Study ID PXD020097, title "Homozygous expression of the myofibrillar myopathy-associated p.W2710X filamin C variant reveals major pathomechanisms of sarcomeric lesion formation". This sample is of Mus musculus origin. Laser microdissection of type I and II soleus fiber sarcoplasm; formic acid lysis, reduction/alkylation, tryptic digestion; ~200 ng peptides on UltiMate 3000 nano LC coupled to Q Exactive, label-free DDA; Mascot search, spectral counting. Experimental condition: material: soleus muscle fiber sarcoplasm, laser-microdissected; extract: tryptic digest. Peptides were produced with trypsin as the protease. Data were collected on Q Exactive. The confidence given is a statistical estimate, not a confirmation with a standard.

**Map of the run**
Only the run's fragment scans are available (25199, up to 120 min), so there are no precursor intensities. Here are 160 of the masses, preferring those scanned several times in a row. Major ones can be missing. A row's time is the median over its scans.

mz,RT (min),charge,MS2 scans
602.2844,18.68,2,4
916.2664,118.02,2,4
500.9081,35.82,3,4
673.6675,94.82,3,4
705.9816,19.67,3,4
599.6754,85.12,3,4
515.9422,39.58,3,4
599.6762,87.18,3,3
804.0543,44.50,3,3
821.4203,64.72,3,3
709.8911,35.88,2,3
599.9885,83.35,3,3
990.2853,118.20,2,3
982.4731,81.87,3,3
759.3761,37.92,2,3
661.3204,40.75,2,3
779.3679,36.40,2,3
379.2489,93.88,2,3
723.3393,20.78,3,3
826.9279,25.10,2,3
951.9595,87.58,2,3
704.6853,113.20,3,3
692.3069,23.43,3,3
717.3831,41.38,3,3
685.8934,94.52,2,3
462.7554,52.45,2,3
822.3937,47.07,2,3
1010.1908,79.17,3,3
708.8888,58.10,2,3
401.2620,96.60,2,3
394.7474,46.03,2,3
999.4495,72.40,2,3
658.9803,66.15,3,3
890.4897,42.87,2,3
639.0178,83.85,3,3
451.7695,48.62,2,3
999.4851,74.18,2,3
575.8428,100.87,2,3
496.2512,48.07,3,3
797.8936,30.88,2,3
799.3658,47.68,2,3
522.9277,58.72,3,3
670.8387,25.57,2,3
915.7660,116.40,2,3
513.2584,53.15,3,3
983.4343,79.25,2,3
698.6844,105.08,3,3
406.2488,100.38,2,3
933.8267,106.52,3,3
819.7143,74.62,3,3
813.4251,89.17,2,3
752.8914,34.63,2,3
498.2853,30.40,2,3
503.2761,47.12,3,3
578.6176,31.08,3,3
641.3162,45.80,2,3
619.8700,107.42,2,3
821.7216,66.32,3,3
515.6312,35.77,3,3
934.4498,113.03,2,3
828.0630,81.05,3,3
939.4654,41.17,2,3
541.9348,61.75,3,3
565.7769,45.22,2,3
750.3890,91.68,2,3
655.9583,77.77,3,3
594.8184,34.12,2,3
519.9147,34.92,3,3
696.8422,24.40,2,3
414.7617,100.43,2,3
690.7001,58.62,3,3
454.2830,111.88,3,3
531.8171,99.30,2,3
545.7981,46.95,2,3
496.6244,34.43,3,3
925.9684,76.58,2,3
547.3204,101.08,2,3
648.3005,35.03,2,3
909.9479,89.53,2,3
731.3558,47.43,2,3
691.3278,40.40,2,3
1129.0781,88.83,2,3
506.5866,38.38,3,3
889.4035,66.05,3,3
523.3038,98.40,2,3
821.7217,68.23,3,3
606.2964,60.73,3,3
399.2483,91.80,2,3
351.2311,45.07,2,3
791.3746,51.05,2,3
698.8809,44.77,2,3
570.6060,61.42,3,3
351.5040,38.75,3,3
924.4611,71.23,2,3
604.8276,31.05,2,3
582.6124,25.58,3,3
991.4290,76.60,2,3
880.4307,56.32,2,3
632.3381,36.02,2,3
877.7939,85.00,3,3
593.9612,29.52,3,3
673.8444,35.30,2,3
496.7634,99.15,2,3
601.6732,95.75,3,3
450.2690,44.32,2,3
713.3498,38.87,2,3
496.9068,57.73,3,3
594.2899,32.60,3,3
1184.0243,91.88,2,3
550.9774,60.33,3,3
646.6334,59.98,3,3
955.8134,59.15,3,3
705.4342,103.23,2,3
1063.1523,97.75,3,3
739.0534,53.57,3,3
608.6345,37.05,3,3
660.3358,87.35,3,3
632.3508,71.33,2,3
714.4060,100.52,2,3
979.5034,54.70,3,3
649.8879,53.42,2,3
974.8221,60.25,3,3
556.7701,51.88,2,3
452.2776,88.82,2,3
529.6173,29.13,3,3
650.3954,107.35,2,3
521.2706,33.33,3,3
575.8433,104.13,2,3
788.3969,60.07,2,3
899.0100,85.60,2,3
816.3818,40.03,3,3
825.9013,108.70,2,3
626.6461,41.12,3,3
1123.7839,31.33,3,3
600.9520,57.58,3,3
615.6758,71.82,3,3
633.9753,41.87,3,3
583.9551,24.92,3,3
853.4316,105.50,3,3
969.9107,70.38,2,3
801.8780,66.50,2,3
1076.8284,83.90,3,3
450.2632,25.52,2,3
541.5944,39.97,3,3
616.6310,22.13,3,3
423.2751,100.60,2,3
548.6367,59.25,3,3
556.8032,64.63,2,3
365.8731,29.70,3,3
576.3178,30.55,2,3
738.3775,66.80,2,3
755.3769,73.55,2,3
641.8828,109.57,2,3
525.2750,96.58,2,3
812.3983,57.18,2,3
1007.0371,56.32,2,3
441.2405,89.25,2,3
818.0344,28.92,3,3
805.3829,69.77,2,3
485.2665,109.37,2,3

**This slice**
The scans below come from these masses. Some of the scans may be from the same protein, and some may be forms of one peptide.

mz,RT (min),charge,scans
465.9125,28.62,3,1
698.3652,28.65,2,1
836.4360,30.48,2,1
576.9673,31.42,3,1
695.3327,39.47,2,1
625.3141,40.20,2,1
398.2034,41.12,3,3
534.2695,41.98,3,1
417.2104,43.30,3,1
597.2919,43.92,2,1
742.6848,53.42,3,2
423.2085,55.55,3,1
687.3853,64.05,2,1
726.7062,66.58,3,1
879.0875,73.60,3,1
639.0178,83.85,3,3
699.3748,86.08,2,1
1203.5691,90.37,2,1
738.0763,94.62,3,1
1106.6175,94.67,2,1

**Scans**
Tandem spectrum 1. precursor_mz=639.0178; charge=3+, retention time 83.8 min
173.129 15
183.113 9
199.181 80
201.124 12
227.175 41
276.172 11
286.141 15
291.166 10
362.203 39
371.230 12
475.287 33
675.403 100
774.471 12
Peak labels:
| m/z | ion |
|---|---|
| 291.166 | y3 +GSK |
| 362.203 | y4 +A |
| 475.287 | y5 +I |
| 675.403 | y7 +TV |
| 774.471 | y8 +V |
| 227.175 | b2 +II |
| 199.181 | a2 |
| 173.129 | TV-CO internal |
| 183.113 | TV-H2O internal |
| 201.124 | TV internal |
| 286.141 | LDG internal |
Peptide: IILDGLDADNTVTVIAGSK [strong]
Source protein: Myosin-binding protein C, slow-type (Mybpc1, Q6P6L5)

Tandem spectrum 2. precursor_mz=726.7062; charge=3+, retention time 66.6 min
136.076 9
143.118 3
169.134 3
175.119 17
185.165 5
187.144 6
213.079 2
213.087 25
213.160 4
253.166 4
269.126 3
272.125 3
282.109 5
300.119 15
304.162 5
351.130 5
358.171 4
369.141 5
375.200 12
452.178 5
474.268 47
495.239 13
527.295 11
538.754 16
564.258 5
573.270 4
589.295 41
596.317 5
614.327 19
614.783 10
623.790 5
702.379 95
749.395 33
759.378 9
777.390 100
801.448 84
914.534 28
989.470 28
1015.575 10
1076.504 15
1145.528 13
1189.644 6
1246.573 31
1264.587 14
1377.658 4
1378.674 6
Peak labels:
| m/z | ion |
|---|---|
| 175.119 | y1 +R |
| 304.162 | y2 +E |
| 375.200 | y3 +A |
| 474.268 | y4 +V |
| 589.295 | y5 +D |
| 702.379 | y6 +I |
| 801.448 | y7 +V |
| 914.534 | y8 +L |
| 1015.575 | y9 +T |
| 1189.644 | y11 +SS |
| 527.295 | b4 |
| 614.327 | b5 +S |
| 777.390 | b6 +Y |
| 989.470 | b8 +PD |
| 495.239 | b8++ |
| 1076.504 | b9 +S |
| 538.754 | b9++ |
| 1264.587 | b11 +ST |
| 1377.658 | b12 +L |
| 358.171 | y3-NH3 |
| 596.317 | b5-H2O |
| 759.378 | b6-H2O |
| 1145.528 | b10-H2O |
| 573.270 | b10-H2O++ |
| 1246.573 | b11-H2O |
| 623.790 | b11-H2O++ |
| 143.118 | a1 |
| 749.395 | a6 |
| 185.165 | LV-CO internal |
| 213.087 | PD internal |
| 213.160 | LV internal |
| 282.109 | PDS-H2O internal |
| 300.119 | PDS internal |
| 136.076 | immonium Y |
Peptide: [+57.0215]-IRAESYPDSSTLVIDVAER [weak] or IRAE[+57.0215]SYPDSSTLVIDVAER [very weak]
Source protein: Myosin-binding protein C, slow-type (Mybpc1, Q6P6L5), if the peptide is right

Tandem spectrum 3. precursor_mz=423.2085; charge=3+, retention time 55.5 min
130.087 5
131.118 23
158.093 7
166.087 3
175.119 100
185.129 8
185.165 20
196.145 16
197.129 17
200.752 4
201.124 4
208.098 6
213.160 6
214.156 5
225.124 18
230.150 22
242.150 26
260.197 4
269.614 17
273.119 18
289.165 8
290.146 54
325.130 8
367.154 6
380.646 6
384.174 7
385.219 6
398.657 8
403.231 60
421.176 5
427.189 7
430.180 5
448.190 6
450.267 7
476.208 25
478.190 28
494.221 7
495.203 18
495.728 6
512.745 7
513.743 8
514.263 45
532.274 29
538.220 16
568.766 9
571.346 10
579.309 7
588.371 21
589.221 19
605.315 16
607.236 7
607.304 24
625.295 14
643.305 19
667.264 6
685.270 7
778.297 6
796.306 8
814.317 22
Peak labels:
| m/z | ion |
|---|---|
| 175.119 | y1 +R |
| 290.146 | y2 +D |
| 403.231 | y3 +L |
| 532.274 | y4 +E |
| 685.270 | y5 +E[+23.9581] |
| 814.317 | y6 +E |
| 513.743 | y8++ +LV |
| 242.150 | b2 +IQ |
| 158.093 | y1-NH3 |
| 273.119 | y2-NH3 |
| 385.219 | y3-H2O |
| 514.263 | y4-H2O |
| 667.264 | y5-H2O |
| 796.306 | y6-H2O |
| 398.657 | y6-H2O++ |
| 448.190 | y7-H2O++ |
| 568.766 | y9-H2O++ |
| 225.124 | b2-NH3 |
| 214.156 | a2 |
| 185.165 | LV-CO internal |
| 213.160 | LV internal |
| 495.203 | LVEE[+23.9581] internal |
Peptide: IQLVEEELDR plus an aluminium ion in place of three protons (+23.958 Da), site not determined [strong]
Source protein: Tropomyosin alpha-1 chain (Tpm1, P58771) (or a close relative)

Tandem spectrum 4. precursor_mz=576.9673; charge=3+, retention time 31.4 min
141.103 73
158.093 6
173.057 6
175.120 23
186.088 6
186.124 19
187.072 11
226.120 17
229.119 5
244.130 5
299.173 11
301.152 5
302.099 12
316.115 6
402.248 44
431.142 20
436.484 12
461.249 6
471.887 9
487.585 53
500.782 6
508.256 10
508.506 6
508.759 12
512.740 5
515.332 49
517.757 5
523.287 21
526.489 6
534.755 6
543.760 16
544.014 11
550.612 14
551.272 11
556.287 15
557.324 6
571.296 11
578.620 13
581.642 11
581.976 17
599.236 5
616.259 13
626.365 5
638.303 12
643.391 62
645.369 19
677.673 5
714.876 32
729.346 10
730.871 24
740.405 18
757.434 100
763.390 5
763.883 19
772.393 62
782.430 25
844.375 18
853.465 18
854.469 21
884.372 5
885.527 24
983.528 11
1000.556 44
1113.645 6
Peak labels:
| m/z | ion |
|---|---|
| 175.120 | y1 +R |
| 402.248 | y3 +NI |
| 515.332 | y4 +I |
| 643.391 | y5 +Q |
| 757.434 | y6 +N |
| 885.527 | y7 +K |
| 1000.556 | y8 +D |
| 500.782 | y8++ |
| 1113.645 | y9 +I |
| 557.324 | y9++ |
| 714.876 | y12++ +GEE |
| 772.393 | y13++ +D |
| 186.124 | b1 +[+57.0215]-K |
| 301.152 | b2 +D |
| 616.259 | b5 +GEE |
| 729.346 | b6 +I |
| 844.375 | b7 +D |
| 543.760 | b9++ +KN |
| 158.093 | y1-NH3 |
| 626.365 | y5-NH3 |
| 740.405 | y6-NH3 |
| 983.528 | y8-NH3 |
| 763.390 | y13-H2O++ |
| 763.883 | y13-NH3++ |
| 599.236 | b5-NH3 |
| 534.755 | b9-H2O++ |
| 571.296 | precursor-NH3+++ |
| 173.057 | DG internal |
| 187.072 | GE internal |
| 229.119 | ID internal |
| 244.130 | DK internal |
| 302.099 | DGE internal |
| 316.115 | GEE internal |
| 431.142 | DGEE internal |
Peptide: [+57.0215]-KDGEEIDKNQINIR [strong]
Source protein: Myosin-binding protein C, slow-type (Mybpc1, Q6P6L5)

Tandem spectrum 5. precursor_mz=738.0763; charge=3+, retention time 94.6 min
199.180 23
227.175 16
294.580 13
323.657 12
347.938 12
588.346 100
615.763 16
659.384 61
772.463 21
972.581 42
Peak labels:
| m/z | ion |
|---|---|
| 588.346 | y5 |
| 659.384 | y6 +A |
| 772.463 | y7 +I |
| 972.581 | y9 +TV |
| 227.175 | b2 +II |
| 199.180 | a2 |
Peptide: IILDGLDADNTVTVIAGSK[+27.9949]LR [weak]
Source protein: Myosin-binding protein C, slow-type (Mybpc1, Q6P6L5), if the peptide is right

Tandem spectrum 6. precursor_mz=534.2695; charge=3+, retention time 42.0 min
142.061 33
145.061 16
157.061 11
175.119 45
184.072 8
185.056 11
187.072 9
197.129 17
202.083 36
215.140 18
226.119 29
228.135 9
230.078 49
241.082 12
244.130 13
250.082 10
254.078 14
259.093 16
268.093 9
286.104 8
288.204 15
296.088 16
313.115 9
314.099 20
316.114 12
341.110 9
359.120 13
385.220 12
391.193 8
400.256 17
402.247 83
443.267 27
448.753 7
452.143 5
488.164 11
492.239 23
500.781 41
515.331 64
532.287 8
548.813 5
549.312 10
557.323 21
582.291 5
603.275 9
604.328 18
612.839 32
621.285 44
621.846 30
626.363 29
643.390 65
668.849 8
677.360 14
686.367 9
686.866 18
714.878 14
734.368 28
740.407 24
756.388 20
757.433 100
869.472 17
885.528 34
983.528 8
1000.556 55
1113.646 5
Relative to scan 4, the neutral mass is about 128.09 Da lighter. Recurring here: scan 4's y5, y6, y7, y8, y8++, y9, y9++ and y12++. Shifted by that mass: scan 4's b5 to 488.164 (b4 here).
Peak labels:
| m/z | ion |
|---|---|
| 175.119 | y1 +R |
| 288.204 | y2 +I |
| 402.247 | y3 +N |
| 515.331 | y4 +I |
| 643.390 | y5 +Q |
| 757.433 | y6 +N |
| 885.528 | y7 +K |
| 443.267 | y7++ |
| 1000.556 | y8 +D |
| 500.781 | y8++ |
| 1113.646 | y9 +I |
| 557.323 | y9++ |
| 621.846 | y10++ +E |
| 686.367 | y11++ +E |
| 714.878 | y12++ +G |
| 230.078 | b2 +[+57.0215]-DG |
| 359.120 | b3 +E |
| 488.164 | b4 +E |
| 385.220 | y3-NH3 |
| 626.363 | y5-NH3 |
| 740.407 | y6-NH3 |
| 983.528 | y8-NH3 |
| 548.813 | y9-NH3++ |
| 612.839 | y10-H2O++ |
| 677.360 | y11-H2O++ |
| 341.110 | b3-H2O |
| 145.061 | a1 |
| 202.083 | a2 |
| 187.072 | GE internal |
| 228.135 | IN internal |
| 241.082 | EE-H2O internal |
| 244.130 | DK internal |
| 259.093 | EE internal |
| 316.114 | GEE internal |
Peptide: [+57.0215]-DGEEIDKNQINIR [strong]
Source protein: Myosin-binding protein C, slow-type (Mybpc1, Q6P6L5)

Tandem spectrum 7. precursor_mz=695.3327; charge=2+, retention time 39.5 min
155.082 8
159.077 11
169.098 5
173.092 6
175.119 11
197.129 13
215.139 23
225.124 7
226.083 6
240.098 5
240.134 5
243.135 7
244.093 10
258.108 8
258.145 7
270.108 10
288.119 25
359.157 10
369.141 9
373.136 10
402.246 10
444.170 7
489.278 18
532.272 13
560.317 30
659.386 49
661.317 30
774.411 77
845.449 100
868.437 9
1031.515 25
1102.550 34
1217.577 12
Peak labels:
| m/z | ion |
|---|---|
| 175.119 | y1 +R |
| 402.246 | y3 +LN |
| 489.278 | y4 +S |
| 560.317 | y5 +A |
| 659.386 | y6 +V |
| 774.411 | y7 +D |
| 845.449 | y8 +A |
| 1031.515 | y9 +E[+57.0215] |
| 1102.550 | y10 +A |
| 1217.577 | y11 +D |
| 173.092 | b2 +AT |
| 288.119 | b3 +D |
| 359.157 | b4 +A |
| 155.082 | b2-H2O |
| 270.108 | b3-H2O |
| 159.077 | AS internal |
| 240.098 | AE[+57.0215]-H2O internal |
| 240.134 | VAS-H2O internal |
| 258.108 | AE[+57.0215] internal |
| 258.145 | VAS internal |
| 373.136 | DAE[+57.0215] internal |
| 444.170 | DAE[+57.0215]A internal |
Peptide: ATDAE[+57.0215]ADVASLNR [strong]
Source protein: Tropomyosin alpha-1 chain (Tpm1, P58771) (or a close relative)

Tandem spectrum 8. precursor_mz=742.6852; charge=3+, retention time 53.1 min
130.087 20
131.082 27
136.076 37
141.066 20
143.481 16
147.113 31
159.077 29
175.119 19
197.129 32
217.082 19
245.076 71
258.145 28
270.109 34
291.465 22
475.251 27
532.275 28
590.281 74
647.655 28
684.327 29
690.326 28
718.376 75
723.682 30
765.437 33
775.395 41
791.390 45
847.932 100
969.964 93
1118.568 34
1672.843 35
Peak labels:
| m/z | ion |
|---|---|
| 147.113 | y1 +K |
| 475.251 | y4 +AQE |
| 590.281 | y5 +D |
| 718.376 | y6 +K |
| 1118.568 | y10 |
| 791.390 | y13++ +DK[+57.0215]Y |
| 847.932 | y14++ +L |
| 969.964 | y16++ +DE |
| 723.682 | y18+++ +TE |
| 159.077 | b2 +GT |
| 130.087 | y1-NH3 |
| 258.145 | y2-H2O |
| 141.066 | b2-H2O |
| 270.109 | b3-H2O |
| 131.082 | a2 |
| 217.082 | SE internal |
| 245.076 | ED internal |
| 136.076 | immonium Y |
Peptide: GTEDELDK[+57.0215]YSEALKDAQEK [weak] or GTEDELD[+57.0215]KYSEALKDAQEK [very weak]
Source protein: Tropomyosin alpha-1 chain (Tpm1, P58771) (or a close relative), if the peptide is right

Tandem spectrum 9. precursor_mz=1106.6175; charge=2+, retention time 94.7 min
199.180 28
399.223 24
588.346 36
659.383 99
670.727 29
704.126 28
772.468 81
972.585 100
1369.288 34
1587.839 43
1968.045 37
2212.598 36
Peak labels:
| m/z | ion |
|---|---|
| 588.346 | y5 |
| 659.383 | y6 +A |
| 772.468 | y7 +I |
| 972.585 | y9 +TV |
| 1587.839 | y15 |
| 1968.045 | y19-H2O |
| 199.180 | a2 |
| 399.223 | ILDG internal |
Peptide: IILDGLDADNTVTVIAGSK[+27.9949]LR [weak]
Source protein: Myosin-binding protein C, slow-type (Mybpc1, Q6P6L5), if the peptide is right

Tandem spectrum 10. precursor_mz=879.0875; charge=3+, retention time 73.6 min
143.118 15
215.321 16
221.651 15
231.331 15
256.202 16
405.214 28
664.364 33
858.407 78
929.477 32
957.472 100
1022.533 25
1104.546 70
Peak labels:
| m/z | ion |
|---|---|
| 664.364 | y5 |
| 858.407 | b8 |
| 957.472 | b9 +V |
| 1104.546 | b10 +F |
| 405.214 | y3-H2O |
| 929.477 | a9 |
Peptide: [+57.0215]-RIEGGSSNVFSM[+15.9949]FEQTQIQEFK [very weak]
Source protein: Myosin regulatory light chain 2, ventricular/cardiac muscle isoform (Myl2, P51667), if the peptide is right

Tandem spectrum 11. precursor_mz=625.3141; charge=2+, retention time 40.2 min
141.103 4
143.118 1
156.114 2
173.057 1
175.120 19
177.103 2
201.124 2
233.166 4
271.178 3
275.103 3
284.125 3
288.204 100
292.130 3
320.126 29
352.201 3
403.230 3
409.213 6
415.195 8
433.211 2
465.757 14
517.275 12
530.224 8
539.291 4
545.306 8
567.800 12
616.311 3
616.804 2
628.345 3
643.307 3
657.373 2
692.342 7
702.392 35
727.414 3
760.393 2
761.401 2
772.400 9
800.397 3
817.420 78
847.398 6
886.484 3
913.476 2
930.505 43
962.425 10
Peak labels:
| m/z | ion |
|---|---|
| 175.120 | y1 +R |
| 288.204 | y2 +L |
| 403.230 | y3 +D |
| 517.275 | y4 +N |
| 702.392 | y5 +K[+57.0215] |
| 817.420 | y6 +D |
| 409.213 | y6++ |
| 930.505 | y7 +I |
| 465.757 | y7++ |
| 539.291 | y8++ +F |
| 567.800 | y9++ +G |
| 173.057 | b2 +DG |
| 320.126 | b3 +F |
| 433.211 | b4 +I |
| 847.398 | b7 +DK[+57.0215]N |
| 962.425 | b8 +D |
| 271.178 | y2-NH3 |
| 800.397 | y6-NH3 |
| 913.476 | y7-NH3 |
| 415.195 | b4-H2O |
| 530.224 | b5-H2O |
| 292.130 | a3 |
| 616.311 | precursor-H2O++ |
| 616.804 | precursor-NH3++ |
Peptide: DGFIDK[+57.0215]NDLR [moderate]
Source protein: Myosin regulatory light chain 2, ventricular/cardiac muscle isoform (Myl2, P51667), if the peptide is right

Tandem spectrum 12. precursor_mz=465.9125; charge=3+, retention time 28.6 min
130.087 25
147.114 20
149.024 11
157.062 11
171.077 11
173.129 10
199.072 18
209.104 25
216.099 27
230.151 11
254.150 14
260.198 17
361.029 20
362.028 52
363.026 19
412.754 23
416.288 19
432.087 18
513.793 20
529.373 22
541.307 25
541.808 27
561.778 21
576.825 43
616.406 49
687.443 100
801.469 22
Peak labels:
| m/z | ion |
|---|---|
| 147.114 | y1 +K |
| 260.198 | y2 +I |
| 416.288 | y3 +K[+27.9949] |
| 529.373 | y4 +I |
| 616.406 | y5 +S |
| 687.443 | y6 +A |
| 412.754 | y7++ +H |
| 541.307 | y10++ +GEA |
| 576.825 | y11++ +A |
| 130.087 | y1-NH3 |
| 216.099 | a2 |
| 209.104 | AH internal |
| 541.808 | y10++ M+1 |
Peptide: NEAGEAHASIK[+27.9949]IK [strong]
Source protein: Myosin-binding protein C, slow-type (Mybpc1, Q6P6L5)

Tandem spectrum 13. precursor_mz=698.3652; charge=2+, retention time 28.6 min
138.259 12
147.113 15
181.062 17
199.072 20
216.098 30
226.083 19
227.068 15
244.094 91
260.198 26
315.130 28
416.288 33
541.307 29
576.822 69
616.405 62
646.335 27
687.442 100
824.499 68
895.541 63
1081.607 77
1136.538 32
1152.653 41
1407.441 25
Same neutral mass as scan 12, in a different charge state and at about the same time. Shared peaks include that scan's y1, y2, y3, y5, y6, y10++ and y11++.
Peak labels:
| m/z | ion |
|---|---|
| 147.113 | y1 +K |
| 260.198 | y2 +I |
| 416.288 | y3 +K[+27.9949] |
| 616.405 | y5 +SI |
| 687.442 | y6 +A |
| 824.499 | y7 +H |
| 895.541 | y8 +A |
| 1081.607 | y10 +GE |
| 541.307 | y10++ |
| 576.822 | y11++ +A |
| 244.094 | b2 +NE |
| 315.130 | b3 +A |
| 1136.538 | b11 |
| 226.083 | b2-H2O |
| 227.068 | b2-NH3 |
| 216.098 | a2 |
Peptide: NEAGEAHASIK[+27.9949]IK [strong]
Source protein: Myosin-binding protein C, slow-type (Mybpc1, Q6P6L5)

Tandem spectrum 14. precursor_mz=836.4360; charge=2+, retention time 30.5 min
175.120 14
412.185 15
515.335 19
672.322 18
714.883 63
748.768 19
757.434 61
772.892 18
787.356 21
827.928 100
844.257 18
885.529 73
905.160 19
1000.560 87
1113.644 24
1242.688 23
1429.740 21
Compared with scan 4, this peptide measures about 57.02 Da lighter. Recurring here: that scan's y1, y4, y6, y7, y8, y9 and y12++. Moved by the same mass: that scan's b6 to 672.322, b7 to 787.356.
Peak labels:
| m/z | ion |
|---|---|
| 175.120 | y1 +R |
| 515.335 | y4 +INI |
| 757.434 | y6 +NQ |
| 885.529 | y7 +K |
| 1000.560 | y8 +D |
| 1113.644 | y9 +I |
| 1242.688 | y10 +E |
| 714.883 | y12++ +GE |
| 672.322 | b6 |
| 787.356 | b7 +D |
| 412.185 | b4-H2O |
| 827.928 | precursor-NH3++ |
Peptide: KDGEEIDKNQINIR [very strong]
Source protein: Myosin-binding protein C, slow-type (Mybpc1, Q6P6L5)

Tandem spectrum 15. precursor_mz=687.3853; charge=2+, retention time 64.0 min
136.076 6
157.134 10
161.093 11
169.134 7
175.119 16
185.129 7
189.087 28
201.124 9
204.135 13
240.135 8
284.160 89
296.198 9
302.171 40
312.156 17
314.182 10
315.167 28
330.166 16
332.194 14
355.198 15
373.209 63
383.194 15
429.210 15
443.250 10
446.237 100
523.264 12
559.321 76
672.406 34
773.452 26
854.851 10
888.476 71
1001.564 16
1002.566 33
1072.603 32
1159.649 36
Peak labels: -
Peptide: not identified

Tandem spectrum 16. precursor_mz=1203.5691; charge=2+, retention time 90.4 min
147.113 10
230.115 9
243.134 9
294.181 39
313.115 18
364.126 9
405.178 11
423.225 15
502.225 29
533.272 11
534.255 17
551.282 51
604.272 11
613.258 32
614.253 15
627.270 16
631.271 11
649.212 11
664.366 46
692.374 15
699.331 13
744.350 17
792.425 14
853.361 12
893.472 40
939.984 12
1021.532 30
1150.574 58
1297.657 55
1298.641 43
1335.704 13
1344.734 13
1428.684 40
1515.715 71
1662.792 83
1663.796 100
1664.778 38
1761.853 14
Peak labels:
| m/z | ion |
|---|---|
| 147.113 | y1 +K |
| 294.181 | y2 +F |
| 423.225 | y3 +E |
| 551.282 | y4 +Q |
| 664.366 | y5 +I |
| 792.425 | y6 +Q |
| 893.472 | y7 +T |
| 1021.532 | y8 +Q |
| 1150.574 | y9 +E |
| 1428.684 | y11 +MF |
| 1515.715 | y12 +S |
| 1662.792 | y13 +F |
| 1761.853 | y14 +V |
| 243.134 | b2 +IE |
| 744.350 | b8 |
| 533.272 | y4-H2O |
| 534.255 | y4-NH3 |
| 627.270 | b7-H2O |
| 230.115 | QT internal |
| 405.178 | FEQ internal |
| 1663.796 | y13 M+1 |
Peptide: IEGGSSNVFSMFEQTQIQEFK [very strong]
Source protein: Myosin regulatory light chain 2, ventricular/cardiac muscle isoform (Myl2, P51667)

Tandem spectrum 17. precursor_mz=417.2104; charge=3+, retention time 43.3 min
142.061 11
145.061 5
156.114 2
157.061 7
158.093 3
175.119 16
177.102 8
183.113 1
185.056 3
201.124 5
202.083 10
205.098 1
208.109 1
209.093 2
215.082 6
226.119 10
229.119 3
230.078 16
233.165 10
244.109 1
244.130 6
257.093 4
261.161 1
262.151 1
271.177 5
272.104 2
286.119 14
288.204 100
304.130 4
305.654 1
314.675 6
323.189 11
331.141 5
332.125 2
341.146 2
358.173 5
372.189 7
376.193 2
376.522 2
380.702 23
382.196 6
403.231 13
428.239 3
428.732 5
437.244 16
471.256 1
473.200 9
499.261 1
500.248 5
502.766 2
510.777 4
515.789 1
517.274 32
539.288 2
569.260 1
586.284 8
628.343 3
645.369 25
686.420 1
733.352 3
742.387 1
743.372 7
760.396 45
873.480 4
Peak labels:
| m/z | ion |
|---|---|
| 175.119 | y1 +R |
| 288.204 | y2 +L |
| 403.231 | y3 +D |
| 517.274 | y4 +N |
| 645.369 | y5 +K |
| 323.189 | y5++ |
| 760.396 | y6 +D |
| 380.702 | y6++ |
| 873.480 | y7 +I |
| 437.244 | y7++ |
| 510.777 | y8++ +F |
| 539.288 | y9++ +G |
| 230.078 | b2 +[+57.0215]-DG |
| 733.352 | b6 |
| 158.093 | y1-NH3 |
| 271.177 | y2-NH3 |
| 499.261 | y4-H2O |
| 500.248 | y4-NH3 |
| 628.343 | y5-NH3 |
| 314.675 | y5-NH3++ |
| 742.387 | y6-H2O |
| 743.372 | y6-NH3 |
| 372.189 | y6-NH3++ |
| 428.239 | y7-H2O++ |
| 428.732 | y7-NH3++ |
| 358.173 | b6-H2O++ |
| 473.200 | b8-NH3++ |
| 145.061 | a1 |
| 202.083 | a2 |
| 177.102 | GF-CO internal |
| 201.124 | ID-CO internal |
| 205.098 | GF internal |
| 229.119 | ID internal |
| 233.165 | FI-CO internal |
| 244.130 | DK internal |
| 261.161 | FI internal |
| 471.256 | IDKN internal |
Peptide: [+57.0215]-DGFIDKNDLR [strong]
Source protein: Myosin regulatory light chain 2, ventricular/cardiac muscle isoform (Myl2, P51667)

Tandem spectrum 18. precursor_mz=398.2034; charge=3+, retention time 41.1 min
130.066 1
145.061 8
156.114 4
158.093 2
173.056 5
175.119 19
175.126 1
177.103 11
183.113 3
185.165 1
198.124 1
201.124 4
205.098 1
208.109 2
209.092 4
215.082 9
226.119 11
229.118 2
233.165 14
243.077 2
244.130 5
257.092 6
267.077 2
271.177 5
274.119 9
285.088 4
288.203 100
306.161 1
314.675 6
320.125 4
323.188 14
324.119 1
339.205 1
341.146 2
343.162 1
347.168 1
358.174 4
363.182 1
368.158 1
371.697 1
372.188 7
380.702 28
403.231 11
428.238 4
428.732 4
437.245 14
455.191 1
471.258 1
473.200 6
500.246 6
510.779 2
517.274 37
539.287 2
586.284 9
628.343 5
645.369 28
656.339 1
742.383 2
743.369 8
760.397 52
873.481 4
Relative to scan 17, the neutral mass is about 57.02 Da lighter. Recurring here: scan 17's y5, y5++, y6, y6++, y7, y7++, y8++ and y9++. Shifted by that mass: that scan's b2 to 173.056.
Peak labels:
| m/z | ion |
|---|---|
| 175.119 | y1 +R |
| 288.203 | y2 +L |
| 403.231 | y3 +D |
| 517.274 | y4 +N |
| 645.369 | y5 +K |
| 323.188 | y5++ |
| 760.397 | y6 +D |
| 380.702 | y6++ |
| 873.481 | y7 +I |
| 437.245 | y7++ |
| 510.779 | y8++ +F |
| 539.287 | y9++ +G |
| 173.056 | b2 +DG |
| 320.125 | b3 +F |
| 158.093 | y1-NH3 |
| 271.177 | y2-NH3 |
| 500.246 | y4-NH3 |
| 628.343 | y5-NH3 |
| 314.675 | y5-NH3++ |
| 742.383 | y6-H2O |
| 743.369 | y6-NH3 |
| 371.697 | y6-H2O++ |
| 372.188 | y6-NH3++ |
| 428.238 | y7-H2O++ |
| 428.732 | y7-NH3++ |
| 145.061 | a2 |
| 177.103 | GF-CO internal |
| 201.124 | ID-CO internal |
| 205.098 | GF internal |
| 229.118 | ID internal |
| 244.130 | DK internal |
| 343.162 | NDL internal |
| 358.174 | DKN internal |
| 471.258 | IDKN internal |
| 473.200 | DKND internal |
Peptide: DGFIDKNDLR [very strong]
Source protein: Myosin regulatory light chain 2, ventricular/cardiac muscle isoform (Myl2, P51667)

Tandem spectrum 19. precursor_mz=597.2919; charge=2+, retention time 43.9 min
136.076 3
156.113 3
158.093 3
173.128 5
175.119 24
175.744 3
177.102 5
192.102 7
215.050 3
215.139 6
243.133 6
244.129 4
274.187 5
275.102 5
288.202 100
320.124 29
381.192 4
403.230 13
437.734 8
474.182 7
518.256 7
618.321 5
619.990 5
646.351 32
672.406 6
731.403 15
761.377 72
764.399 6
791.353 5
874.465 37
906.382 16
Compared with scan 18, this peptide measures about 0.98 Da heavier. The peaks in common include scan 18's b3, y1, y2 and y3. Moved by the same mass, divided by the ion's charge: scan 18's y4 to 518.256, y5 to 646.351, y6 to 761.377, y6++ to 381.192, y7 to 874.465.
Peak labels:
| m/z | ion |
|---|---|
| 175.119 | y1 +R |
| 288.202 | y2 +L |
| 403.230 | y3 +D |
| 518.256 | y4 +N[+0.9840] |
| 646.351 | y5 +K |
| 761.377 | y6 +D |
| 381.192 | y6++ |
| 874.465 | y7 +I |
| 437.734 | y7++ |
| 320.124 | b3 +DGF |
| 791.353 | b7 |
| 906.382 | b8 +D |
| 158.093 | y1-NH3 |
| 244.129 | DK internal |
| 474.182 | DKN[+0.9840]D internal |
Peptide: DGFIDKN[+0.9840]DLR [very strong]
Source protein: Myosin regulatory light chain 2, ventricular/cardiac muscle isoform (Myl2, P51667)

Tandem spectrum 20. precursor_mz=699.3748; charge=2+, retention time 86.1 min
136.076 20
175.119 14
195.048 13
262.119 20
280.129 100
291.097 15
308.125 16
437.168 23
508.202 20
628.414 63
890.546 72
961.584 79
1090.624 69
Peak labels:
| m/z | ion |
|---|---|
| 175.119 | y1 +R |
| 628.414 | y5 |
| 890.546 | y7 +YV |
| 961.584 | y8 +A |
| 1090.624 | y9 +E |
| 308.125 | b2 +[+57.0215]-SY |
| 437.168 | b3 +E |
| 508.202 | b4 +A |
| 280.129 | a2 |
| 136.076 | immonium Y |
Peptide: [+57.0215]-SYEAYVLNIIR [moderate]
Source protein: Sodium/potassium-transporting ATPase subunit beta-1 (Atp1b1, P14094), if the peptide is right

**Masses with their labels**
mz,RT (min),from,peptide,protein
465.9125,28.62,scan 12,NEAGEAHASIK[+27.9949]IK,Mybpc1
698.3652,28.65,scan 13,NEAGEAHASIK[+27.9949]IK,Mybpc1
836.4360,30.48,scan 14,KDGEEIDKNQINIR,Mybpc1
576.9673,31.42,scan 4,[+57.0215]-KDGEEIDKNQINIR,Mybpc1
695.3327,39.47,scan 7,ATDAE[+57.0215]ADVASLNR,Tpm1 (or a close relative)
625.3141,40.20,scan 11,DGFIDK[+57.0215]NDLR (uncertain),"Myl2, if the peptide is right"
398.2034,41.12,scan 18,DGFIDKNDLR,Myl2
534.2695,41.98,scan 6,[+57.0215]-DGEEIDKNQINIR,Mybpc1
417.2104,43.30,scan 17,[+57.0215]-DGFIDKNDLR,Myl2
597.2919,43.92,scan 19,DGFIDKN[+0.9840]DLR,Myl2
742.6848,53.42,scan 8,GTEDELDK[+57.0215]YSEALKDAQEK (only a guess),"Tpm1 (or a close relative), if the peptide is right"
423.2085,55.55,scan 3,IQLVEEELDR + an aluminium ion in place of three protons (+23.958 Da) (site open),Tpm1 (or a close relative)
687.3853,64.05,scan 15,unknown,-
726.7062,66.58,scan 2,[+57.0215]-IRAESYPDSSTLVIDVAER (only a guess),"Mybpc1, if the peptide is right"
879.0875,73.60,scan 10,[+57.0215]-RIEGGSSNVFSM[+15.9949]FEQTQIQEFK (only a guess),"Myl2, if the peptide is right"
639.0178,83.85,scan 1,IILDGLDADNTVTVIAGSK,Mybpc1
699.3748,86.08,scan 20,[+57.0215]-SYEAYVLNIIR (uncertain),"Atp1b1, if the peptide is right"
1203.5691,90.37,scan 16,IEGGSSNVFSMFEQTQIQEFK,Myl2
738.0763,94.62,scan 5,IILDGLDADNTVTVIAGSK[+27.9949]LR (only a guess),"Mybpc1, if the peptide is right"
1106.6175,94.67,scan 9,IILDGLDADNTVTVIAGSK[+27.9949]LR (only a guess),"Mybpc1, if the peptide is right"

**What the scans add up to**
- Scans 1, 4, 6, 12, 13 and 14: 4 peptides of Myosin-binding protein C, slow-type (Mybpc1, Q6P6L5). These scans cover residues 525-543, 604-616 and 858-871 of its 1124 residues. Scans 2, 5 and 9 may belong here too.
- Scans 3 and 7: 2 peptides of Tropomyosin alpha-1 chain (Tpm1, P58771). These scans cover residues 78-90 and 92-101 of its 284 residues. Each could also come from a close relative. Scan 8 may belong here too.
- Scans 16, 17, 18 and 19: 2 peptides of Myosin regulatory light chain 2, ventricular/cardiac muscle isoform (Myl2, P51667). These scans cover residues 10-30 and 41-50 of its 166 residues. Scans 10 and 11 may belong here too.